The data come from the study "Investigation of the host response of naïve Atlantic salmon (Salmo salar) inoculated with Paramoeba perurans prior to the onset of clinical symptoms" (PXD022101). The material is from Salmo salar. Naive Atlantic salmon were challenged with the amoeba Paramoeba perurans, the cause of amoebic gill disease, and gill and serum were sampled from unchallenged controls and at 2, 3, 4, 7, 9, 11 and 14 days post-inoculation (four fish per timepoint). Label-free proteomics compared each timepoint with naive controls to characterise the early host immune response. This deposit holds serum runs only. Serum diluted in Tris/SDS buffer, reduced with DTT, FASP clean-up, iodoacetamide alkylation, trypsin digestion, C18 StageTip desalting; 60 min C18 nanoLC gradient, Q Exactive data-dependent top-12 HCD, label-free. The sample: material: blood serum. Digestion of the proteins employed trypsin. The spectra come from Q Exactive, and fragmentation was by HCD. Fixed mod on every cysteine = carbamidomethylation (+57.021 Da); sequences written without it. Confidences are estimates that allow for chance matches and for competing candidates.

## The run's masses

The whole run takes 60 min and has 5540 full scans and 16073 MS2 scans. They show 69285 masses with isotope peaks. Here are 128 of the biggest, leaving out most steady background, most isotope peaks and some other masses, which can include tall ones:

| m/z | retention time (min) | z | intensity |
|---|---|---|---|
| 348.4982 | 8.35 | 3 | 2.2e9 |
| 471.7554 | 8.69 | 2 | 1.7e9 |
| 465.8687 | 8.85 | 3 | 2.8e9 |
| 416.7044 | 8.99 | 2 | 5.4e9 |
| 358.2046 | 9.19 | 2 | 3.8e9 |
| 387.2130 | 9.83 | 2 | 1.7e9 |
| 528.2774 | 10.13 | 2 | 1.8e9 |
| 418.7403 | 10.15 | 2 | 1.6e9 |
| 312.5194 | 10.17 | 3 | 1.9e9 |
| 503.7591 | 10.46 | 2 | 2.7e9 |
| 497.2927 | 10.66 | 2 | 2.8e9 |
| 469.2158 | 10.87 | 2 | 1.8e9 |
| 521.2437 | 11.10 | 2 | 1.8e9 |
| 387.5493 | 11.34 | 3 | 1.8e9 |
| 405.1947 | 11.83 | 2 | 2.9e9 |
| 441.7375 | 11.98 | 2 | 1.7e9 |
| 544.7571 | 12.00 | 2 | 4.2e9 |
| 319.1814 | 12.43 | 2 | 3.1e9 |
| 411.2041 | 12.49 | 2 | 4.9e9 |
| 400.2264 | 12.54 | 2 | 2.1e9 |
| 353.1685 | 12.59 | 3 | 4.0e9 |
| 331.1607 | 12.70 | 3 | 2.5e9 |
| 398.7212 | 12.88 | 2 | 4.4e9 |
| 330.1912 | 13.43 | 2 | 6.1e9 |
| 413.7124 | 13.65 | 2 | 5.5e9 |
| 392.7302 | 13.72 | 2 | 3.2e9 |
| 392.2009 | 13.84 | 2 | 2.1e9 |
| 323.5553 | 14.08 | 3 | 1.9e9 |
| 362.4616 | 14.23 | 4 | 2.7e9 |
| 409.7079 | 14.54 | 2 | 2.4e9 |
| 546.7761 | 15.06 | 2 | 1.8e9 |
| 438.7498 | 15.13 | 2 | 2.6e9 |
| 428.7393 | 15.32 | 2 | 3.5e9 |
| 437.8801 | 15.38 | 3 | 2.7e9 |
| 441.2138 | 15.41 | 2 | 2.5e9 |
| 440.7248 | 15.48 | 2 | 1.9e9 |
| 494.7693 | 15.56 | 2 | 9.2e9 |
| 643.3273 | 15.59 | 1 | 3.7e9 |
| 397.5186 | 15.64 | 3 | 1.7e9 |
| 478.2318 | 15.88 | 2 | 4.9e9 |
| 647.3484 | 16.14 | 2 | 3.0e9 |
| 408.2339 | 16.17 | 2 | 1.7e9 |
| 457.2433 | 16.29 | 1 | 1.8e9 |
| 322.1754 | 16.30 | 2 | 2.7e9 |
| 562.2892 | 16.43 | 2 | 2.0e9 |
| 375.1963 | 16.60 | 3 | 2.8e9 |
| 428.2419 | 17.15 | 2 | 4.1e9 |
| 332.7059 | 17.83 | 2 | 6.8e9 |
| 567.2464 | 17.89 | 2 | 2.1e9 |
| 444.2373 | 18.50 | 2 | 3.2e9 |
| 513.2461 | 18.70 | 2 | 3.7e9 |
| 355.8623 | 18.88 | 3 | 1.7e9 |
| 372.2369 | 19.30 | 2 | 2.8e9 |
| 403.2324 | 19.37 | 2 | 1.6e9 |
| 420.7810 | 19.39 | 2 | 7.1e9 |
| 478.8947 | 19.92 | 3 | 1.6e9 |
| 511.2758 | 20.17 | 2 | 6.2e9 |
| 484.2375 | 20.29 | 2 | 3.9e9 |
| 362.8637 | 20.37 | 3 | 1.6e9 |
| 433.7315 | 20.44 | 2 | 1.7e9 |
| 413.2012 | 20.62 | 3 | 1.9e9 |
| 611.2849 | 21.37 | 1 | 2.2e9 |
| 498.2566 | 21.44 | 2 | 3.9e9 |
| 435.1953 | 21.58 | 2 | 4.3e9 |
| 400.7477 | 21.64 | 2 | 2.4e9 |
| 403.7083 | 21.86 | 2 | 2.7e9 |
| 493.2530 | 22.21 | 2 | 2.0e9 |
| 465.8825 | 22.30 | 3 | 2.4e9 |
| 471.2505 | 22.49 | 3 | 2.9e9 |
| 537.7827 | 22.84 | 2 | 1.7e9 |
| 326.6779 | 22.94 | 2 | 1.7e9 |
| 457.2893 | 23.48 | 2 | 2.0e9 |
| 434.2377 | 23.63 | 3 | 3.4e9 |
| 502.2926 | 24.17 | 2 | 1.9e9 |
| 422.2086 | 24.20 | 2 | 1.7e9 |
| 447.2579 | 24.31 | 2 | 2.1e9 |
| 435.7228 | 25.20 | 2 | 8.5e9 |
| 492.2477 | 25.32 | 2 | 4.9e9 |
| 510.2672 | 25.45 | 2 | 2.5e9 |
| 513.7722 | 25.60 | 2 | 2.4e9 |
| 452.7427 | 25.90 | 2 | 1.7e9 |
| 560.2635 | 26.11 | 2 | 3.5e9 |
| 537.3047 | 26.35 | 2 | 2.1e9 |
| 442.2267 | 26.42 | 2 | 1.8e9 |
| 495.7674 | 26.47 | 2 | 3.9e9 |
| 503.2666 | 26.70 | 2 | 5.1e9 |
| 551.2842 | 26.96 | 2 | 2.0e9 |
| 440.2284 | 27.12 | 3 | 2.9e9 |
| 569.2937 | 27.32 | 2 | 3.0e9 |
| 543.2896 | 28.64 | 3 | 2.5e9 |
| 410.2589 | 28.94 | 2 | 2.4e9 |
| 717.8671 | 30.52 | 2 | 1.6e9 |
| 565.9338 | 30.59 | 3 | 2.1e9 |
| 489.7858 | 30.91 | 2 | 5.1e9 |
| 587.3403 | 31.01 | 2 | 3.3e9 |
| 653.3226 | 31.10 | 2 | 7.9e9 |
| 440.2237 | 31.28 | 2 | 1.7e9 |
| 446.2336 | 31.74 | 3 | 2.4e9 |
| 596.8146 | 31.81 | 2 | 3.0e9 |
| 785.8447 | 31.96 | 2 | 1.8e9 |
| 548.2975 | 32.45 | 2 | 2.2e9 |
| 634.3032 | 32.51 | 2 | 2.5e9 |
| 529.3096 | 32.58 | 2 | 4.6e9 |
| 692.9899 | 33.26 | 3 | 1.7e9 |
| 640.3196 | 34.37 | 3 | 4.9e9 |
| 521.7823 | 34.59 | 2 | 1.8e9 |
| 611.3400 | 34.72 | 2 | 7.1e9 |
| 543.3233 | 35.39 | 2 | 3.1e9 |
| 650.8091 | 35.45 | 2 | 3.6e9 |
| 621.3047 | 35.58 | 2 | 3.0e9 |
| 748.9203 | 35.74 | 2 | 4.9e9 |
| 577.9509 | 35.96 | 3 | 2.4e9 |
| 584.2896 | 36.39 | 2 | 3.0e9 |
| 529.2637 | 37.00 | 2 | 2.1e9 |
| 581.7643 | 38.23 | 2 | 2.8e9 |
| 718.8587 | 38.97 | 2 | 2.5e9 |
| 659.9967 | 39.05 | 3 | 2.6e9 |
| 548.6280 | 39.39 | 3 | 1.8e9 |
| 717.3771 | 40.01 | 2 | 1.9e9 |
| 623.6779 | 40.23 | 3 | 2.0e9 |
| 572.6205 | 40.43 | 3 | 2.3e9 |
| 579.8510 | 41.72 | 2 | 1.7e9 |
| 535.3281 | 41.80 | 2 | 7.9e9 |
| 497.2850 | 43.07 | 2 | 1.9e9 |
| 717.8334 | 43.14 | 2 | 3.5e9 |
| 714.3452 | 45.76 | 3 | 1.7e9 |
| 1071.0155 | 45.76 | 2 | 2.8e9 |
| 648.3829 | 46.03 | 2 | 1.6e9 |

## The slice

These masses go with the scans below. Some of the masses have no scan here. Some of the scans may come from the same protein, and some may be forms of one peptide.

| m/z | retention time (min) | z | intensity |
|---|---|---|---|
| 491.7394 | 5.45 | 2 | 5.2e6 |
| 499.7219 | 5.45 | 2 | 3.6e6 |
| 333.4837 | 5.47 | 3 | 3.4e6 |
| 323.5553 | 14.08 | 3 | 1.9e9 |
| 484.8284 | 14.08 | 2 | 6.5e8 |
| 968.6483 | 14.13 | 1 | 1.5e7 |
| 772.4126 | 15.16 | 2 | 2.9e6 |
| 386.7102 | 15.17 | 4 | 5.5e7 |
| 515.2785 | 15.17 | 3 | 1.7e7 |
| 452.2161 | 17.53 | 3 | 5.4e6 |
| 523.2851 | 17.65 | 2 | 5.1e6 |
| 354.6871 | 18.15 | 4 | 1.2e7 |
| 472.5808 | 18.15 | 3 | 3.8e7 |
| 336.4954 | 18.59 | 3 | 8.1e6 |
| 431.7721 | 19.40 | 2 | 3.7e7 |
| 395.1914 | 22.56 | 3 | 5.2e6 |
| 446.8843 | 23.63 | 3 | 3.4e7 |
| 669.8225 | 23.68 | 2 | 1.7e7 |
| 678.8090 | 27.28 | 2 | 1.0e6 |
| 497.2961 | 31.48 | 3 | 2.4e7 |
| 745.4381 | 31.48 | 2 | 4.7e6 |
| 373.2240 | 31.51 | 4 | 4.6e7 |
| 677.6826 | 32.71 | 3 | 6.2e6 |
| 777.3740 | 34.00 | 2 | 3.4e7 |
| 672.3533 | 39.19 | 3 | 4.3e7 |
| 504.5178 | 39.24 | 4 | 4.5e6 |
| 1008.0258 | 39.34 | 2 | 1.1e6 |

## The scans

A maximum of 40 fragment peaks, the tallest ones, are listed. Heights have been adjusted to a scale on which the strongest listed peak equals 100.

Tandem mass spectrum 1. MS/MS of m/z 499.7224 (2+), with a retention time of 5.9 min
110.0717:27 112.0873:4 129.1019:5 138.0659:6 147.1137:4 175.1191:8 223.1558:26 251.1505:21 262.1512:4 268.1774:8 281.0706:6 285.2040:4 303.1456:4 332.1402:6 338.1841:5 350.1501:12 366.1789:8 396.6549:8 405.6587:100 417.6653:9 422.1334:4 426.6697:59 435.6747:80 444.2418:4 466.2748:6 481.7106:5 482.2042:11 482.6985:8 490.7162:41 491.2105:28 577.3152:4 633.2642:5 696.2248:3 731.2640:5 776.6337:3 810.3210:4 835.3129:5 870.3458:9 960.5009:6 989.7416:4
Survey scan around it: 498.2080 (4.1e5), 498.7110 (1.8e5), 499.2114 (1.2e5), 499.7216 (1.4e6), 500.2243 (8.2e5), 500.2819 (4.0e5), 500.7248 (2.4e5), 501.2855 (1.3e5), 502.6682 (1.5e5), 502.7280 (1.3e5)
Ranking:
1. HIDEYRK plus a calcium ion in place of two protons (+37.947 Da), site not determined - 90%
Identified fragments: 426.6697 b6 2+, 490.7162 parent-H2O 2+, 491.2105 parent-NH3 2+, 110.0717 H immonium, 223.1558 a2, 251.1505 b2, 417.6653 b6-H2O 2+, 366.1789 b3, 466.2748 y3, 731.2640 y5-NH3, 338.1841 a3, 633.2642 y4, 835.3129 b6-NH3, 129.1019 y1-H2O, 285.2040 y2-H2O, 147.1137 y1, 112.0873 R-NH3 immonium, 696.2248 b5

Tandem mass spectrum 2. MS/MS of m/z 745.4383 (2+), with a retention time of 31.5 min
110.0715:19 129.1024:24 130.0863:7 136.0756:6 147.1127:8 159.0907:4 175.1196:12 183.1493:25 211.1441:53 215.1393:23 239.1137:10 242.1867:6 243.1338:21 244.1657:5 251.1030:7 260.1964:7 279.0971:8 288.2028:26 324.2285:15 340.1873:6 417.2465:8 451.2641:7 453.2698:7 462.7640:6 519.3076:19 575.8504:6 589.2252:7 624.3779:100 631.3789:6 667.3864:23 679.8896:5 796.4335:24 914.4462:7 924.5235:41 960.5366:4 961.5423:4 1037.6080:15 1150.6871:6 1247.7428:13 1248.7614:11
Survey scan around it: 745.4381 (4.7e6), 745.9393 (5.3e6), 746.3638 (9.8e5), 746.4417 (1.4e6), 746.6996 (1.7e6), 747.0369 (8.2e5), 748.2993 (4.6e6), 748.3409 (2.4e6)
Ranking:
1. LEPLIKEHIELR - 99%
Identified fragments: 624.3779 y10 2+, 211.1441 int(PL), 924.5235 y7, 288.2028 y2, 183.1493 int(PL-CO), 796.4335 y6, 667.3864 y5, 215.1393 a2, 243.1338 b2, 110.0715 H immonium, 519.3076 y8 2+, 1037.6080 y8, 324.2285 int(PLI), 1247.7428 y10, 175.1196 y1, 417.2465 y3, 453.2698 b4, 242.1867 int(IK), 340.1873 b3, 462.7640 y7 2+, 575.8504 y9 2+, 1150.6871 y9, 679.8896 y11-H2O 2+

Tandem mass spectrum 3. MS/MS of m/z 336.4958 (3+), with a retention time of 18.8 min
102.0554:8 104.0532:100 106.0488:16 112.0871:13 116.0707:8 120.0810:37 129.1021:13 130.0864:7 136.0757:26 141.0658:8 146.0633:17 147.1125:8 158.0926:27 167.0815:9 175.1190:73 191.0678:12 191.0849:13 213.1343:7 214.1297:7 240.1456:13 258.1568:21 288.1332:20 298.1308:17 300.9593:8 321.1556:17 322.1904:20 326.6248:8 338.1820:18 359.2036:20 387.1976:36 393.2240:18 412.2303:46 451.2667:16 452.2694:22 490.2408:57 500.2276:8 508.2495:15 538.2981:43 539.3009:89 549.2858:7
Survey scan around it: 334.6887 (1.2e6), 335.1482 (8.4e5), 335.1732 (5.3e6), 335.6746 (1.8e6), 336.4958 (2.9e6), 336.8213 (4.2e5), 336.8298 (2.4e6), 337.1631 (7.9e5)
Ranking:
1. RTEMD[-18.0106]AFR - 75%
Identified fragments: 104.0532 M immonium, 175.1190 y1, 490.2408 y4, 120.0810 F immonium, 387.1976 b3, 158.0926 y1-NH3, 258.1568 b2, 322.1904 y2, 359.2036 a3, 393.2240 y3, 240.1456 b2-H2O, 112.0871 R-NH3 immonium, 500.2276 b4-H2O, 102.0554 E immonium

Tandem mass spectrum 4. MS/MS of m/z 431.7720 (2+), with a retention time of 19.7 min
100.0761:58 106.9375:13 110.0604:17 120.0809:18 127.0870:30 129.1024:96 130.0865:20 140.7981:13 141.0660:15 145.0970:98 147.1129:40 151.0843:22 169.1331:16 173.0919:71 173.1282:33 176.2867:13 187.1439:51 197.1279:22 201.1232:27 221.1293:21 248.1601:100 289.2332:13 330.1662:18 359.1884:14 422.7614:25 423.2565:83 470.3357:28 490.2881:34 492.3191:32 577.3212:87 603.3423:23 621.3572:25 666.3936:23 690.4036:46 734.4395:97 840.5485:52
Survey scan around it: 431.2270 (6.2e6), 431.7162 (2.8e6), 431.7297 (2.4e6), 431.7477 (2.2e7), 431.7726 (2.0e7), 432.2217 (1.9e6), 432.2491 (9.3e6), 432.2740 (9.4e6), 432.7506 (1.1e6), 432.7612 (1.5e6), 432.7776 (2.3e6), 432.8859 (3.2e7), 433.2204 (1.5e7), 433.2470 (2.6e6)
Ranking:
1. KLEPLIK, carrying a sodium ion in place of a proton (+21.982 Da) at an undetermined site - 90%
Identified fragments: 734.4395 y6, 129.1024 y1-H2O, 423.2565 parent-NH3 2+, 147.1129 y1, 470.3357 y4, 422.7614 parent-H2O 2+, 621.3572 y5, 603.3423 b5, 130.0865 y1-NH3

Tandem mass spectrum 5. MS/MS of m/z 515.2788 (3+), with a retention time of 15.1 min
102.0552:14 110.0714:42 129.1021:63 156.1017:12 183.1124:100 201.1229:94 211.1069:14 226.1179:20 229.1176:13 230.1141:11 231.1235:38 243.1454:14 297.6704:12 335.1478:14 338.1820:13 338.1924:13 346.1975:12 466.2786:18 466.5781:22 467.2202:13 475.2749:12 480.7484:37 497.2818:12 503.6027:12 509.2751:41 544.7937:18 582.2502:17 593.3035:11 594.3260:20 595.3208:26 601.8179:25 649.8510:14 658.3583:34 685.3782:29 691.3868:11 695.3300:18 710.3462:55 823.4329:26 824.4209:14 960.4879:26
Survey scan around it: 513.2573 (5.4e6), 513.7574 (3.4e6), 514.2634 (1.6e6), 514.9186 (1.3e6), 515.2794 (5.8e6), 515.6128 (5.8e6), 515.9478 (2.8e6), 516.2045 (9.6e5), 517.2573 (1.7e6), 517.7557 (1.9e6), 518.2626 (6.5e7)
Ranking:
1. EVLNKHIDEYRK - 99%
Identified fragments: 201.1229 a2, 129.1021 y1-H2O, 710.3462 y5, 110.0714 H immonium, 509.2751 parent-H2O 3+, 480.7484 y7 2+, 658.3583 y10 2+, 960.4879 y7, 595.3208 y4, 823.4329 y6, 601.8179 y9 2+, 466.2786 y3, 544.7937 y8 2+, 243.1454 int(NK), 102.0552 a1, 649.8510 y10-NH3 2+, 211.1069 b2-H2O, 229.1176 b2, 593.3035 y9-NH3 2+

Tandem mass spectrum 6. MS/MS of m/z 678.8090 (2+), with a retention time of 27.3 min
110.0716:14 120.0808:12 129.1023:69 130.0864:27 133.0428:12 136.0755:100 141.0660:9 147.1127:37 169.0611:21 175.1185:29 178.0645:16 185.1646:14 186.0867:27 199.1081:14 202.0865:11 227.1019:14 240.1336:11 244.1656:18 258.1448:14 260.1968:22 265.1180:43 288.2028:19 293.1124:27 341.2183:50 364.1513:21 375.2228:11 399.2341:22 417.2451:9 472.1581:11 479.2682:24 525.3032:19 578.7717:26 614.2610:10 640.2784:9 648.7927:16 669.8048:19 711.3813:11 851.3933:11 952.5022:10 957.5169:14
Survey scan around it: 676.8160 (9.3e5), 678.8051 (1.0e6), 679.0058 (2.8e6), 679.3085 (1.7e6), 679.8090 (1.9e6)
Ranking:
1. AEVMKDVEELR, carrying a calcium ion in place of two protons (+37.947 Da) at an undetermined site - 40%
Identified fragments: 175.1185 y1, 578.7717 y9 2+, 399.2341 y3-H2O, 669.8048 parent-H2O 2+, 288.2028 y2, 417.2451 y3

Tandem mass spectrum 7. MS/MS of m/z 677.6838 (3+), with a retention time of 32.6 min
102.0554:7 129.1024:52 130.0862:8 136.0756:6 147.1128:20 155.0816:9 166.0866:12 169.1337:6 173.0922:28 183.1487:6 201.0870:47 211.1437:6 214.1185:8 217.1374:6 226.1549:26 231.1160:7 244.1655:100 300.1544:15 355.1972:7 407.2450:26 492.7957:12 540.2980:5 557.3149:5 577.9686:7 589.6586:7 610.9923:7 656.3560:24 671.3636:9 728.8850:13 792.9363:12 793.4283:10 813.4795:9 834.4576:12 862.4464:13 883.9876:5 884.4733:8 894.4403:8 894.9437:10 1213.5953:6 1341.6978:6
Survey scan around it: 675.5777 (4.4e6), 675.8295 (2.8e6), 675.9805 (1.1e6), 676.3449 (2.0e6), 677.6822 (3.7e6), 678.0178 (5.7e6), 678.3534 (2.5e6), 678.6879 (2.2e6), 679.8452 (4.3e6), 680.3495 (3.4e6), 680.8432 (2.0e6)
Ranking:
1. AEVM[+15.9949]KDVEELRTQLEPK - 99%
Identified fragments: 244.1655 y2, 129.1024 y1-H2O, 201.0870 b2, 173.0922 a2, 226.1549 y2-H2O, 656.3560 parent-CH4SO 3+, 147.1128 y1, 300.1544 b3, 728.8850 y12 2+, 792.9363 y13 2+, 492.7957 y8 2+, 894.9437 b15 2+ 13C, 671.3636 y11 2+, 894.4403 b15 2+, 130.0862 y1-NH3, 610.9923 y15 3+, 102.0554 E immonium, 577.9686 y14 3+, 355.1972 y3-H2O, 557.3149 y9 2+

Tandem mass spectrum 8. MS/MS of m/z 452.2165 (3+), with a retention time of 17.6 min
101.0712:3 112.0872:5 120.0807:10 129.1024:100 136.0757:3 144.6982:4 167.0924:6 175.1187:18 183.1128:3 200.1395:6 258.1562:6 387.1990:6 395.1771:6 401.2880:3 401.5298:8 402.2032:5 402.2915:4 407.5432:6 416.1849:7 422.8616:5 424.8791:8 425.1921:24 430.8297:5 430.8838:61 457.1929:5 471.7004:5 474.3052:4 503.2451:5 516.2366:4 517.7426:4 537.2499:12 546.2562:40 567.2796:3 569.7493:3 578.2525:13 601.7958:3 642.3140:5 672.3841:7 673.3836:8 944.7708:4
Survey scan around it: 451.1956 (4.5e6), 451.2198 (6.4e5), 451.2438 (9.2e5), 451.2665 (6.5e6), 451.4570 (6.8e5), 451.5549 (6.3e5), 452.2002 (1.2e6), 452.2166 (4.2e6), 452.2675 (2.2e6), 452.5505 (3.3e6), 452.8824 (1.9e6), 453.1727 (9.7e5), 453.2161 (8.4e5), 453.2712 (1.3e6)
Ranking:
1. AKIEPVVEEM[+15.9949]R and a calcium ion in place of two protons (+37.947 Da), position not fixed by the fragments - 30%
Identified fragments: 430.8838 parent-CH4SO 3+, 546.2562 y9-CH4SO 2+, 425.1921 y7-CH4SO 2+, 175.1187 y1, 578.2525 y9 2+, 258.1562 y2-CH4SO, 200.1395 b2, 387.1990 y3-CH4SO, 457.1929 y7 2+, 112.0872 R-NH3 immonium, 569.7493 y9-NH3 2+, 183.1128 b2-NH3

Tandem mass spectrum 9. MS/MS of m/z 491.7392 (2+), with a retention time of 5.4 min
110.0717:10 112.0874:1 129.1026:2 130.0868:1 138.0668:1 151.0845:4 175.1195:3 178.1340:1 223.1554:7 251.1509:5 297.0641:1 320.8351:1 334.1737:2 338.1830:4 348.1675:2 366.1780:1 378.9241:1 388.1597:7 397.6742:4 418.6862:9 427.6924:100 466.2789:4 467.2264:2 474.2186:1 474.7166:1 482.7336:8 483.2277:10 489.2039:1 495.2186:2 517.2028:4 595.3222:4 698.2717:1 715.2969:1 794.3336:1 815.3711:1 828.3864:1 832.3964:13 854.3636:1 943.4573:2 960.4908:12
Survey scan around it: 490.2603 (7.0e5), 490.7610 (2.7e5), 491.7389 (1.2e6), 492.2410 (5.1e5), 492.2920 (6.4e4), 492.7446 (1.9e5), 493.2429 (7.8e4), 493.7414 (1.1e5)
Compared with scan 1, this peptide measures about 15.97 Da lighter. The peaks in common include that scan's b2 and y3. Moved by the same mass, divided by the ion's charge: that scan's b6 2+ to 418.6862.
Ranking:
1. HIDEYRK with a sodium ion in place of a proton (+21.982 Da) (unlocalised) - 90%
Identified fragments: 483.2277 parent-NH3 2+, 110.0717 H immonium, 418.6862 b6 2+, 482.7336 parent-H2O 2+, 223.1554 a2, 388.1597 b3, 251.1509 b2, 517.2028 b4, 466.2789 y3, 595.3222 y4, 129.1026 y1-H2O, 715.2969 y5-NH3, 828.3864 y6-NH3, 112.0874 R-NH3 immonium, 130.0868 y1-NH3

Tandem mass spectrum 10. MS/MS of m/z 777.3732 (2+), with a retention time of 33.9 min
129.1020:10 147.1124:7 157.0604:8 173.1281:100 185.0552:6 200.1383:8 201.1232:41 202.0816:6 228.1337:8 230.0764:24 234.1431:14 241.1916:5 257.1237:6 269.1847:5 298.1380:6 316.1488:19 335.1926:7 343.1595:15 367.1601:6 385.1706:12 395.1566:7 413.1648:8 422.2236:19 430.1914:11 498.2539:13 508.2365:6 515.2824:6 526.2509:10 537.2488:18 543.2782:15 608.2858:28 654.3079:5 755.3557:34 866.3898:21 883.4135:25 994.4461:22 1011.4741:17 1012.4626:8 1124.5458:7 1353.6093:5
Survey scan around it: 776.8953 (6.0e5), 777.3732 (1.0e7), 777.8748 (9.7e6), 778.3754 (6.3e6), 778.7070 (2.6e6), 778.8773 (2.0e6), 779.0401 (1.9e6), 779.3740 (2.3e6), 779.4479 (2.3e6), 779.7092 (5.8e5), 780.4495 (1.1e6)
Ranking:
1. SLDNLQQFADSTSK - 99%
Identified fragments: 173.1281 a2, 201.1232 b2, 755.3557 y7, 608.2858 y6, 883.4135 y8, 230.0764 int(DN), 994.4461 y9-NH3, 866.3898 y8-NH3, 316.1488 b3, 422.2236 y4, 537.2488 y5, 1011.4741 y9, 343.1595 int(LDN), 543.2782 b5, 234.1431 y2, 430.1914 b4, 526.2509 b5-NH3, 129.1020 y1-H2O, 200.1383 int(NL-CO), 228.1337 int(NL), 413.1648 b4-NH3, 1124.5458 y10, 147.1124 y1, 335.1926 y3, 515.2824 a5, 202.0816 int(DN-CO), 298.1380 b3-H2O, 257.1237 int(QQ), 1353.6093 y12, 654.3079 b6-NH3

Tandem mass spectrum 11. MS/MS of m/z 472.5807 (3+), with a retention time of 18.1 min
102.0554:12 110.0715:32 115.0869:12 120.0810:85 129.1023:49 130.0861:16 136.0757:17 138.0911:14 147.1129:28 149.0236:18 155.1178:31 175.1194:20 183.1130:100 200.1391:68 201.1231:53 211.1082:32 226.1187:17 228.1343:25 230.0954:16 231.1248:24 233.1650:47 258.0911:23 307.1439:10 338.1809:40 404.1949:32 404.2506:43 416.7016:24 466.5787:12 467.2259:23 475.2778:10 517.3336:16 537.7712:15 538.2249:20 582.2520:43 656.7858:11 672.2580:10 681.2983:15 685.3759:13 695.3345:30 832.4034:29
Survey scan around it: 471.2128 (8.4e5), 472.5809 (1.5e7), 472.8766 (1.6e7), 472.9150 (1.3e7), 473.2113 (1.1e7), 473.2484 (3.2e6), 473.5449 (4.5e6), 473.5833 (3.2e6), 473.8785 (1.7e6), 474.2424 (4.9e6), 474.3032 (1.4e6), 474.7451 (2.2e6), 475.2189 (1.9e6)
Compared with scan 5, the neutral mass is about 128.09 Da lighter. Shifted by that mass: that scan's y3 to 338.1809 (y2 here), y4 to 467.2259 (y3 here), y5 to 582.2520 (y4 here), y6 to 695.3345 (y5 here), y7 to 832.4034 (y6 here).
Ranking:
1. EVLNKHIDEYR - 99%
Identified fragments: 201.1231 a2, 582.2520 y4, 338.1809 y2, 110.0715 H immonium, 211.1082 b2-H2O, 695.3345 y5, 832.4034 y6, 416.7016 y6 2+, 467.2259 y3, 175.1194 y1, 136.0757 Y immonium, 537.7712 y8 2+, 102.0554 a1, 466.5787 parent-H2O 3+

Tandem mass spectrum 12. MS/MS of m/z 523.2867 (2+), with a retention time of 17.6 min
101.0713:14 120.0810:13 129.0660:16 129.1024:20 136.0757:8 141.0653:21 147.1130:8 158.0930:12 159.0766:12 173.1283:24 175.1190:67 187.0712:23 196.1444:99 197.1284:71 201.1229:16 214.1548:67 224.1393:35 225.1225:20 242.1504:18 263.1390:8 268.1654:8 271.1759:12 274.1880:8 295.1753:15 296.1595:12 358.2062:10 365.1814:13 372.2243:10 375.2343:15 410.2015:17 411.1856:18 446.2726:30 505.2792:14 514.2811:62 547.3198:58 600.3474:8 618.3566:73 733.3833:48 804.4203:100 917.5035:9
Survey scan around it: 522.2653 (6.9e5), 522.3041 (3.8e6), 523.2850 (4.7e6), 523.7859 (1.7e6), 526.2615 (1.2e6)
Ranking:
1. QLADATATVR - 99%
Identified fragments: 804.4203 y8, 618.3566 y6, 175.1190 y1, 214.1548 a2, 514.2811 parent-H2O 2+, 547.3198 y5, 733.3833 y7, 224.1393 b2-H2O, 446.2726 y4, 173.1283 int(TV-CO), 187.0712 int(AD), 225.1225 b2-NH3, 411.1856 b4-NH3, 242.1504 b2, 410.2015 b4-H2O, 201.1229 int(TV), 375.2343 y3, 295.1753 b3-H2O, 101.0713 a1, 158.0930 y1-NH3, 159.0766 int(AD-CO), 296.1595 b3-NH3, 358.2062 y3-NH3, 917.5035 y9, 600.3474 y6-H2O, 274.1880 y2

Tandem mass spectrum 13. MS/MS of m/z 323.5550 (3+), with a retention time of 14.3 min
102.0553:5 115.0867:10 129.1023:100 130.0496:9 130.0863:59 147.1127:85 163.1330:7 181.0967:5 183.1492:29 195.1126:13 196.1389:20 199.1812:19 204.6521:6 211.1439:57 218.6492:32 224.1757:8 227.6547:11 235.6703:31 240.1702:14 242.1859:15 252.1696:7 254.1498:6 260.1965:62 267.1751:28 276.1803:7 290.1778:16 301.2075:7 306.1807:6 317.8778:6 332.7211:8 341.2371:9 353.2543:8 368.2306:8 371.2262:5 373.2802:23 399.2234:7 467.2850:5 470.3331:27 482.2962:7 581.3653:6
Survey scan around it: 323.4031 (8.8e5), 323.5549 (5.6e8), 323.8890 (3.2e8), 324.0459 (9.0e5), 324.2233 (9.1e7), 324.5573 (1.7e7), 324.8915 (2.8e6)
Ranking:
1. KKLEPLIK - 99%
Identified fragments: 129.1023 b2 2+, 147.1127 y1, 260.1965 y2, 130.0863 y1-NH3, 211.1439 int(PL), 235.6703 y4 2+, 183.1492 int(PL-CO), 470.3331 y4, 373.2802 y3, 290.1778 b5-NH3 2+, 242.1859 y2-H2O, 240.1702 b2-NH3, 353.2543 b3-NH3, 482.2962 b4-NH3, 317.8778 parent-NH3 3+, 581.3653 y5-H2O, 102.0553 E immonium, 371.2262 int(KLE)

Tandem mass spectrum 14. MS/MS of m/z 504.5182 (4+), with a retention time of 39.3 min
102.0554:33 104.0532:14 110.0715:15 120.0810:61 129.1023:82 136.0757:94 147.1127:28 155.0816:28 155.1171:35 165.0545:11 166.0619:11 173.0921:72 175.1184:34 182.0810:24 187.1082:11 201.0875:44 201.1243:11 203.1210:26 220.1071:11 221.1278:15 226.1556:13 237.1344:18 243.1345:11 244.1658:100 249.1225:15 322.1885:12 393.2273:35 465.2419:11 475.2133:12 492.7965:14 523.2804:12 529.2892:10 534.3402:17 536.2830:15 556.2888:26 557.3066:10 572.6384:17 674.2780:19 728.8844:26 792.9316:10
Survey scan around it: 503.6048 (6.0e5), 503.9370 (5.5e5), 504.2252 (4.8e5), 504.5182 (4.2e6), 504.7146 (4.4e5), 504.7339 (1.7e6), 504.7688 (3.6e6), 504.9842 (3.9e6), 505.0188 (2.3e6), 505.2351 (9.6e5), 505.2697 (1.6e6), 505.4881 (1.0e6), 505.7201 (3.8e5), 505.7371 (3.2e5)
Compared with scan 7, the neutral mass is about 15.99 Da lighter. Shared peaks include scan 7's b2, y1, y2, y8 2+, y12 2+ and y13 2+. Moved by the same mass, divided by the ion's charge: that scan's y14 3+ to 572.6384.
Ranking:
1. AEVMKDVEELRTQLEPK - 99%
Identified fragments: 244.1658 y2, 129.1023 y1-H2O, 173.0921 a2, 201.0875 b2, 102.0554 E immonium, 147.1127 y1, 728.8844 y12 2+, 572.6384 y14 3+, 104.0532 M immonium, 492.7965 y8 2+, 226.1556 y2-H2O, 187.1082 y3 2+, 792.9316 y13 2+

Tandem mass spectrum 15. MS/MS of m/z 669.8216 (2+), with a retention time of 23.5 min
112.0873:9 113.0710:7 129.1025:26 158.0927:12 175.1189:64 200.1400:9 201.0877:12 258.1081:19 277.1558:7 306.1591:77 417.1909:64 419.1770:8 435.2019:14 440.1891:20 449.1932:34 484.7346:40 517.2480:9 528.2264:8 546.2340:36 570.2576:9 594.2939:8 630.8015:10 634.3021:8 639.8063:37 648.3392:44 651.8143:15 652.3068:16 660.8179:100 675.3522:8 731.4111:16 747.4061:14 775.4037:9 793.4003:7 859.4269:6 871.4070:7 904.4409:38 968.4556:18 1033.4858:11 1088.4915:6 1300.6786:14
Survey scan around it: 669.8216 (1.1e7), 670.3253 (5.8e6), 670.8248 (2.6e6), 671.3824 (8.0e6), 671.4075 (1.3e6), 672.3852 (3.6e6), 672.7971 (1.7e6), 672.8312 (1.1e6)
Ranking:
1. AKIEPVVEEMR + a calcium ion in place of two protons (+37.947 Da) (site open) - 90%
Identified fragments: 660.8179 parent-H2O 2+, 306.1591 y2, 175.1189 y1, 417.1909 y3-H2O, 904.4409 b8, 546.2340 y4-H2O, 747.4061 a7, 435.2019 y3, 158.0927 y1-NH3, 1033.4858 b9, 112.0873 R-NH3 immonium, 517.2480 b9 2+, 570.2576 y9 2+, 775.4037 b7, 200.1400 b2, 634.3021 y10 2+, 859.4269 y7

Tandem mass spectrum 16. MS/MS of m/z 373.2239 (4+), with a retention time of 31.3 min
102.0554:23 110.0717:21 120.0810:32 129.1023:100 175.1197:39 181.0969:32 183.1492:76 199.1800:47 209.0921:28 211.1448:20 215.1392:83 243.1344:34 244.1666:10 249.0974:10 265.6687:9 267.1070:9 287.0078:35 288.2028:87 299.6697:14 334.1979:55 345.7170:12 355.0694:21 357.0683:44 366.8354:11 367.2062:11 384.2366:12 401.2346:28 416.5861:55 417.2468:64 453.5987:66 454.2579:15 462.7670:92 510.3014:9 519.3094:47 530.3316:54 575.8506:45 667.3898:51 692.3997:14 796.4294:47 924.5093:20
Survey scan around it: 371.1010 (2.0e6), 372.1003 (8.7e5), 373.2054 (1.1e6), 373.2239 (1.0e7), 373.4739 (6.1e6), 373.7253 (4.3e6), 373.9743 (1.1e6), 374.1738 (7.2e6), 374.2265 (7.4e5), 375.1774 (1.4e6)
The same neutral mass as scan 2, in a different charge state and at about the same time. The peaks in common include scan 2's y1, y2, y3, y5, y6, y7 2+, y8 2+ and y9 2+.
Ranking:
1. LEPLIKEHIELR - 99%
Identified fragments: 462.7670 y7 2+, 288.2028 y2, 215.1392 a2, 183.1492 int(PL-CO), 417.2468 y3, 416.5861 y10 3+, 334.1979 y5 2+, 530.3316 y4, 667.3898 y5, 519.3094 y8 2+, 796.4294 y6, 575.8506 y9 2+, 175.1197 y1, 243.1344 b2, 102.0554 E immonium, 110.0717 H immonium, 211.1448 int(PL), 454.2579 y7-NH3 2+, 384.2366 y9 3+, 249.0974 int(EH-H2O), 510.3014 y8-H2O 2+, 265.6687 y4 2+, 267.1070 int(EH)

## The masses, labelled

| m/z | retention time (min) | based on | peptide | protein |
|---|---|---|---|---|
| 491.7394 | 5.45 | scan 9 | HIDEYRK plus a sodium ion in place of a proton (+21.982 Da), site not determined | Apolipoprotein A-I isoform X1 (A0A1S3NQ06) |
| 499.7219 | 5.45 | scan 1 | HIDEYRK with a calcium ion in place of two protons (+37.947 Da) (unlocalised) | Apolipoprotein A-I isoform X1 (A0A1S3NQ06) |
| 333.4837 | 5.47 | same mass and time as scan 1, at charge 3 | HIDEYRK + a calcium ion in place of two protons (+37.947 Da) (site open) | Apolipoprotein A-I isoform X1 (A0A1S3NQ06) |
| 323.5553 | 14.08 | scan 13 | KKLEPLIK | Apolipoprotein A-I isoform X1 (A0A1S3NQ06) |
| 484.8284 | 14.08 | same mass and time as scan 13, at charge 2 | KKLEPLIK | Apolipoprotein A-I isoform X1 (A0A1S3NQ06) |
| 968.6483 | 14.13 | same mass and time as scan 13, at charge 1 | KKLEPLIK | Apolipoprotein A-I isoform X1 (A0A1S3NQ06) |
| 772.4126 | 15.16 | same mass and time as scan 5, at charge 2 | EVLNKHIDEYRK | Apolipoprotein A-I isoform X1 (A0A1S3NQ06) |
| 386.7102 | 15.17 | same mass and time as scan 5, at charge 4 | EVLNKHIDEYRK | Apolipoprotein A-I isoform X1 (A0A1S3NQ06) |
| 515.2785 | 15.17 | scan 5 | EVLNKHIDEYRK | Apolipoprotein A-I isoform X1 (A0A1S3NQ06) |
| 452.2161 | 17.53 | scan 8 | AKIEPVVEEM[+15.9949]R and a calcium ion in place of two protons (+37.947 Da), position not fixed by the fragments (only a guess) | Apolipoprotein A-I isoform X1 (A0A1S3NQ06), if the peptide is right |
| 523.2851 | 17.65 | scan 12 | QLADATATVR | Apolipoprotein A-I isoform X1 (A0A1S3NQ06) |
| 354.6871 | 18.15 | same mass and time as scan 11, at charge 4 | EVLNKHIDEYR | Apolipoprotein A-I isoform X1 (A0A1S3NQ06) |
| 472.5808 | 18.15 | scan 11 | EVLNKHIDEYR | Apolipoprotein A-I isoform X1 (A0A1S3NQ06) |
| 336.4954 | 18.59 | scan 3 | RTEMD[-18.0106]AFR (uncertain) | Apolipoprotein A-I isoform X1 (A0A1S3NQ06), if the peptide is right |
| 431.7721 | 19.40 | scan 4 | KLEPLIK with a sodium ion in place of a proton (+21.982 Da) (unlocalised) | Apolipoprotein A-I isoform X1 (A0A1S3NQ06) |
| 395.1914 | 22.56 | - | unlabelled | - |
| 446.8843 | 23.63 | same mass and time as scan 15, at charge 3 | AKIEPVVEEMR, carrying a calcium ion in place of two protons (+37.947 Da) at an undetermined site | Apolipoprotein A-I isoform X1 (A0A1S3NQ06) |
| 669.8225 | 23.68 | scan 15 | AKIEPVVEEMR + a calcium ion in place of two protons (+37.947 Da) (site open) | Apolipoprotein A-I isoform X1 (A0A1S3NQ06) |
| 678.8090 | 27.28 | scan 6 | AEVMKDVEELR plus a calcium ion in place of two protons (+37.947 Da), site not determined (only a guess) | Apolipoprotein A-I isoform X1 (A0A1S3NQ06), if the peptide is right |
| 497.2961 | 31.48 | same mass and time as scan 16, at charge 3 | LEPLIKEHIELR | Apolipoprotein A-I isoform X1 (A0A1S3NQ06) |
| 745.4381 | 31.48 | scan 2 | LEPLIKEHIELR | Apolipoprotein A-I isoform X1 (A0A1S3NQ06) |
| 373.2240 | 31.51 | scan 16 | LEPLIKEHIELR | Apolipoprotein A-I isoform X1 (A0A1S3NQ06) |
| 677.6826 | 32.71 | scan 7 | AEVM[+15.9949]KDVEELRTQLEPK | Apolipoprotein A-I isoform X1 (A0A1S3NQ06) |
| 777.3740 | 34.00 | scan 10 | SLDNLQQFADSTSK | Apolipoprotein A-I isoform X1 (A0A1S3NQ06) |
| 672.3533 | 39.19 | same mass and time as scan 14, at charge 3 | AEVMKDVEELRTQLEPK | Apolipoprotein A-I isoform X1 (A0A1S3NQ06) |
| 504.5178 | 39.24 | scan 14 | AEVMKDVEELRTQLEPK | Apolipoprotein A-I isoform X1 (A0A1S3NQ06) |
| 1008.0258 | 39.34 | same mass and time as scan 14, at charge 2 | AEVMKDVEELRTQLEPK | Apolipoprotein A-I isoform X1 (A0A1S3NQ06) |

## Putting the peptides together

- Scans 1, 2, 4, 5, 7, 9, 10, 11, 12, 13, 14, 15 and 16: 10 peptides of Apolipoprotein A-I isoform X1 (LOC100136573, A0A1S3NQ06). These scans cover residues 69-82, 94-120, 126-150 and 159-169 of its 262 residues. Scans 3, 6 and 8 may belong here too.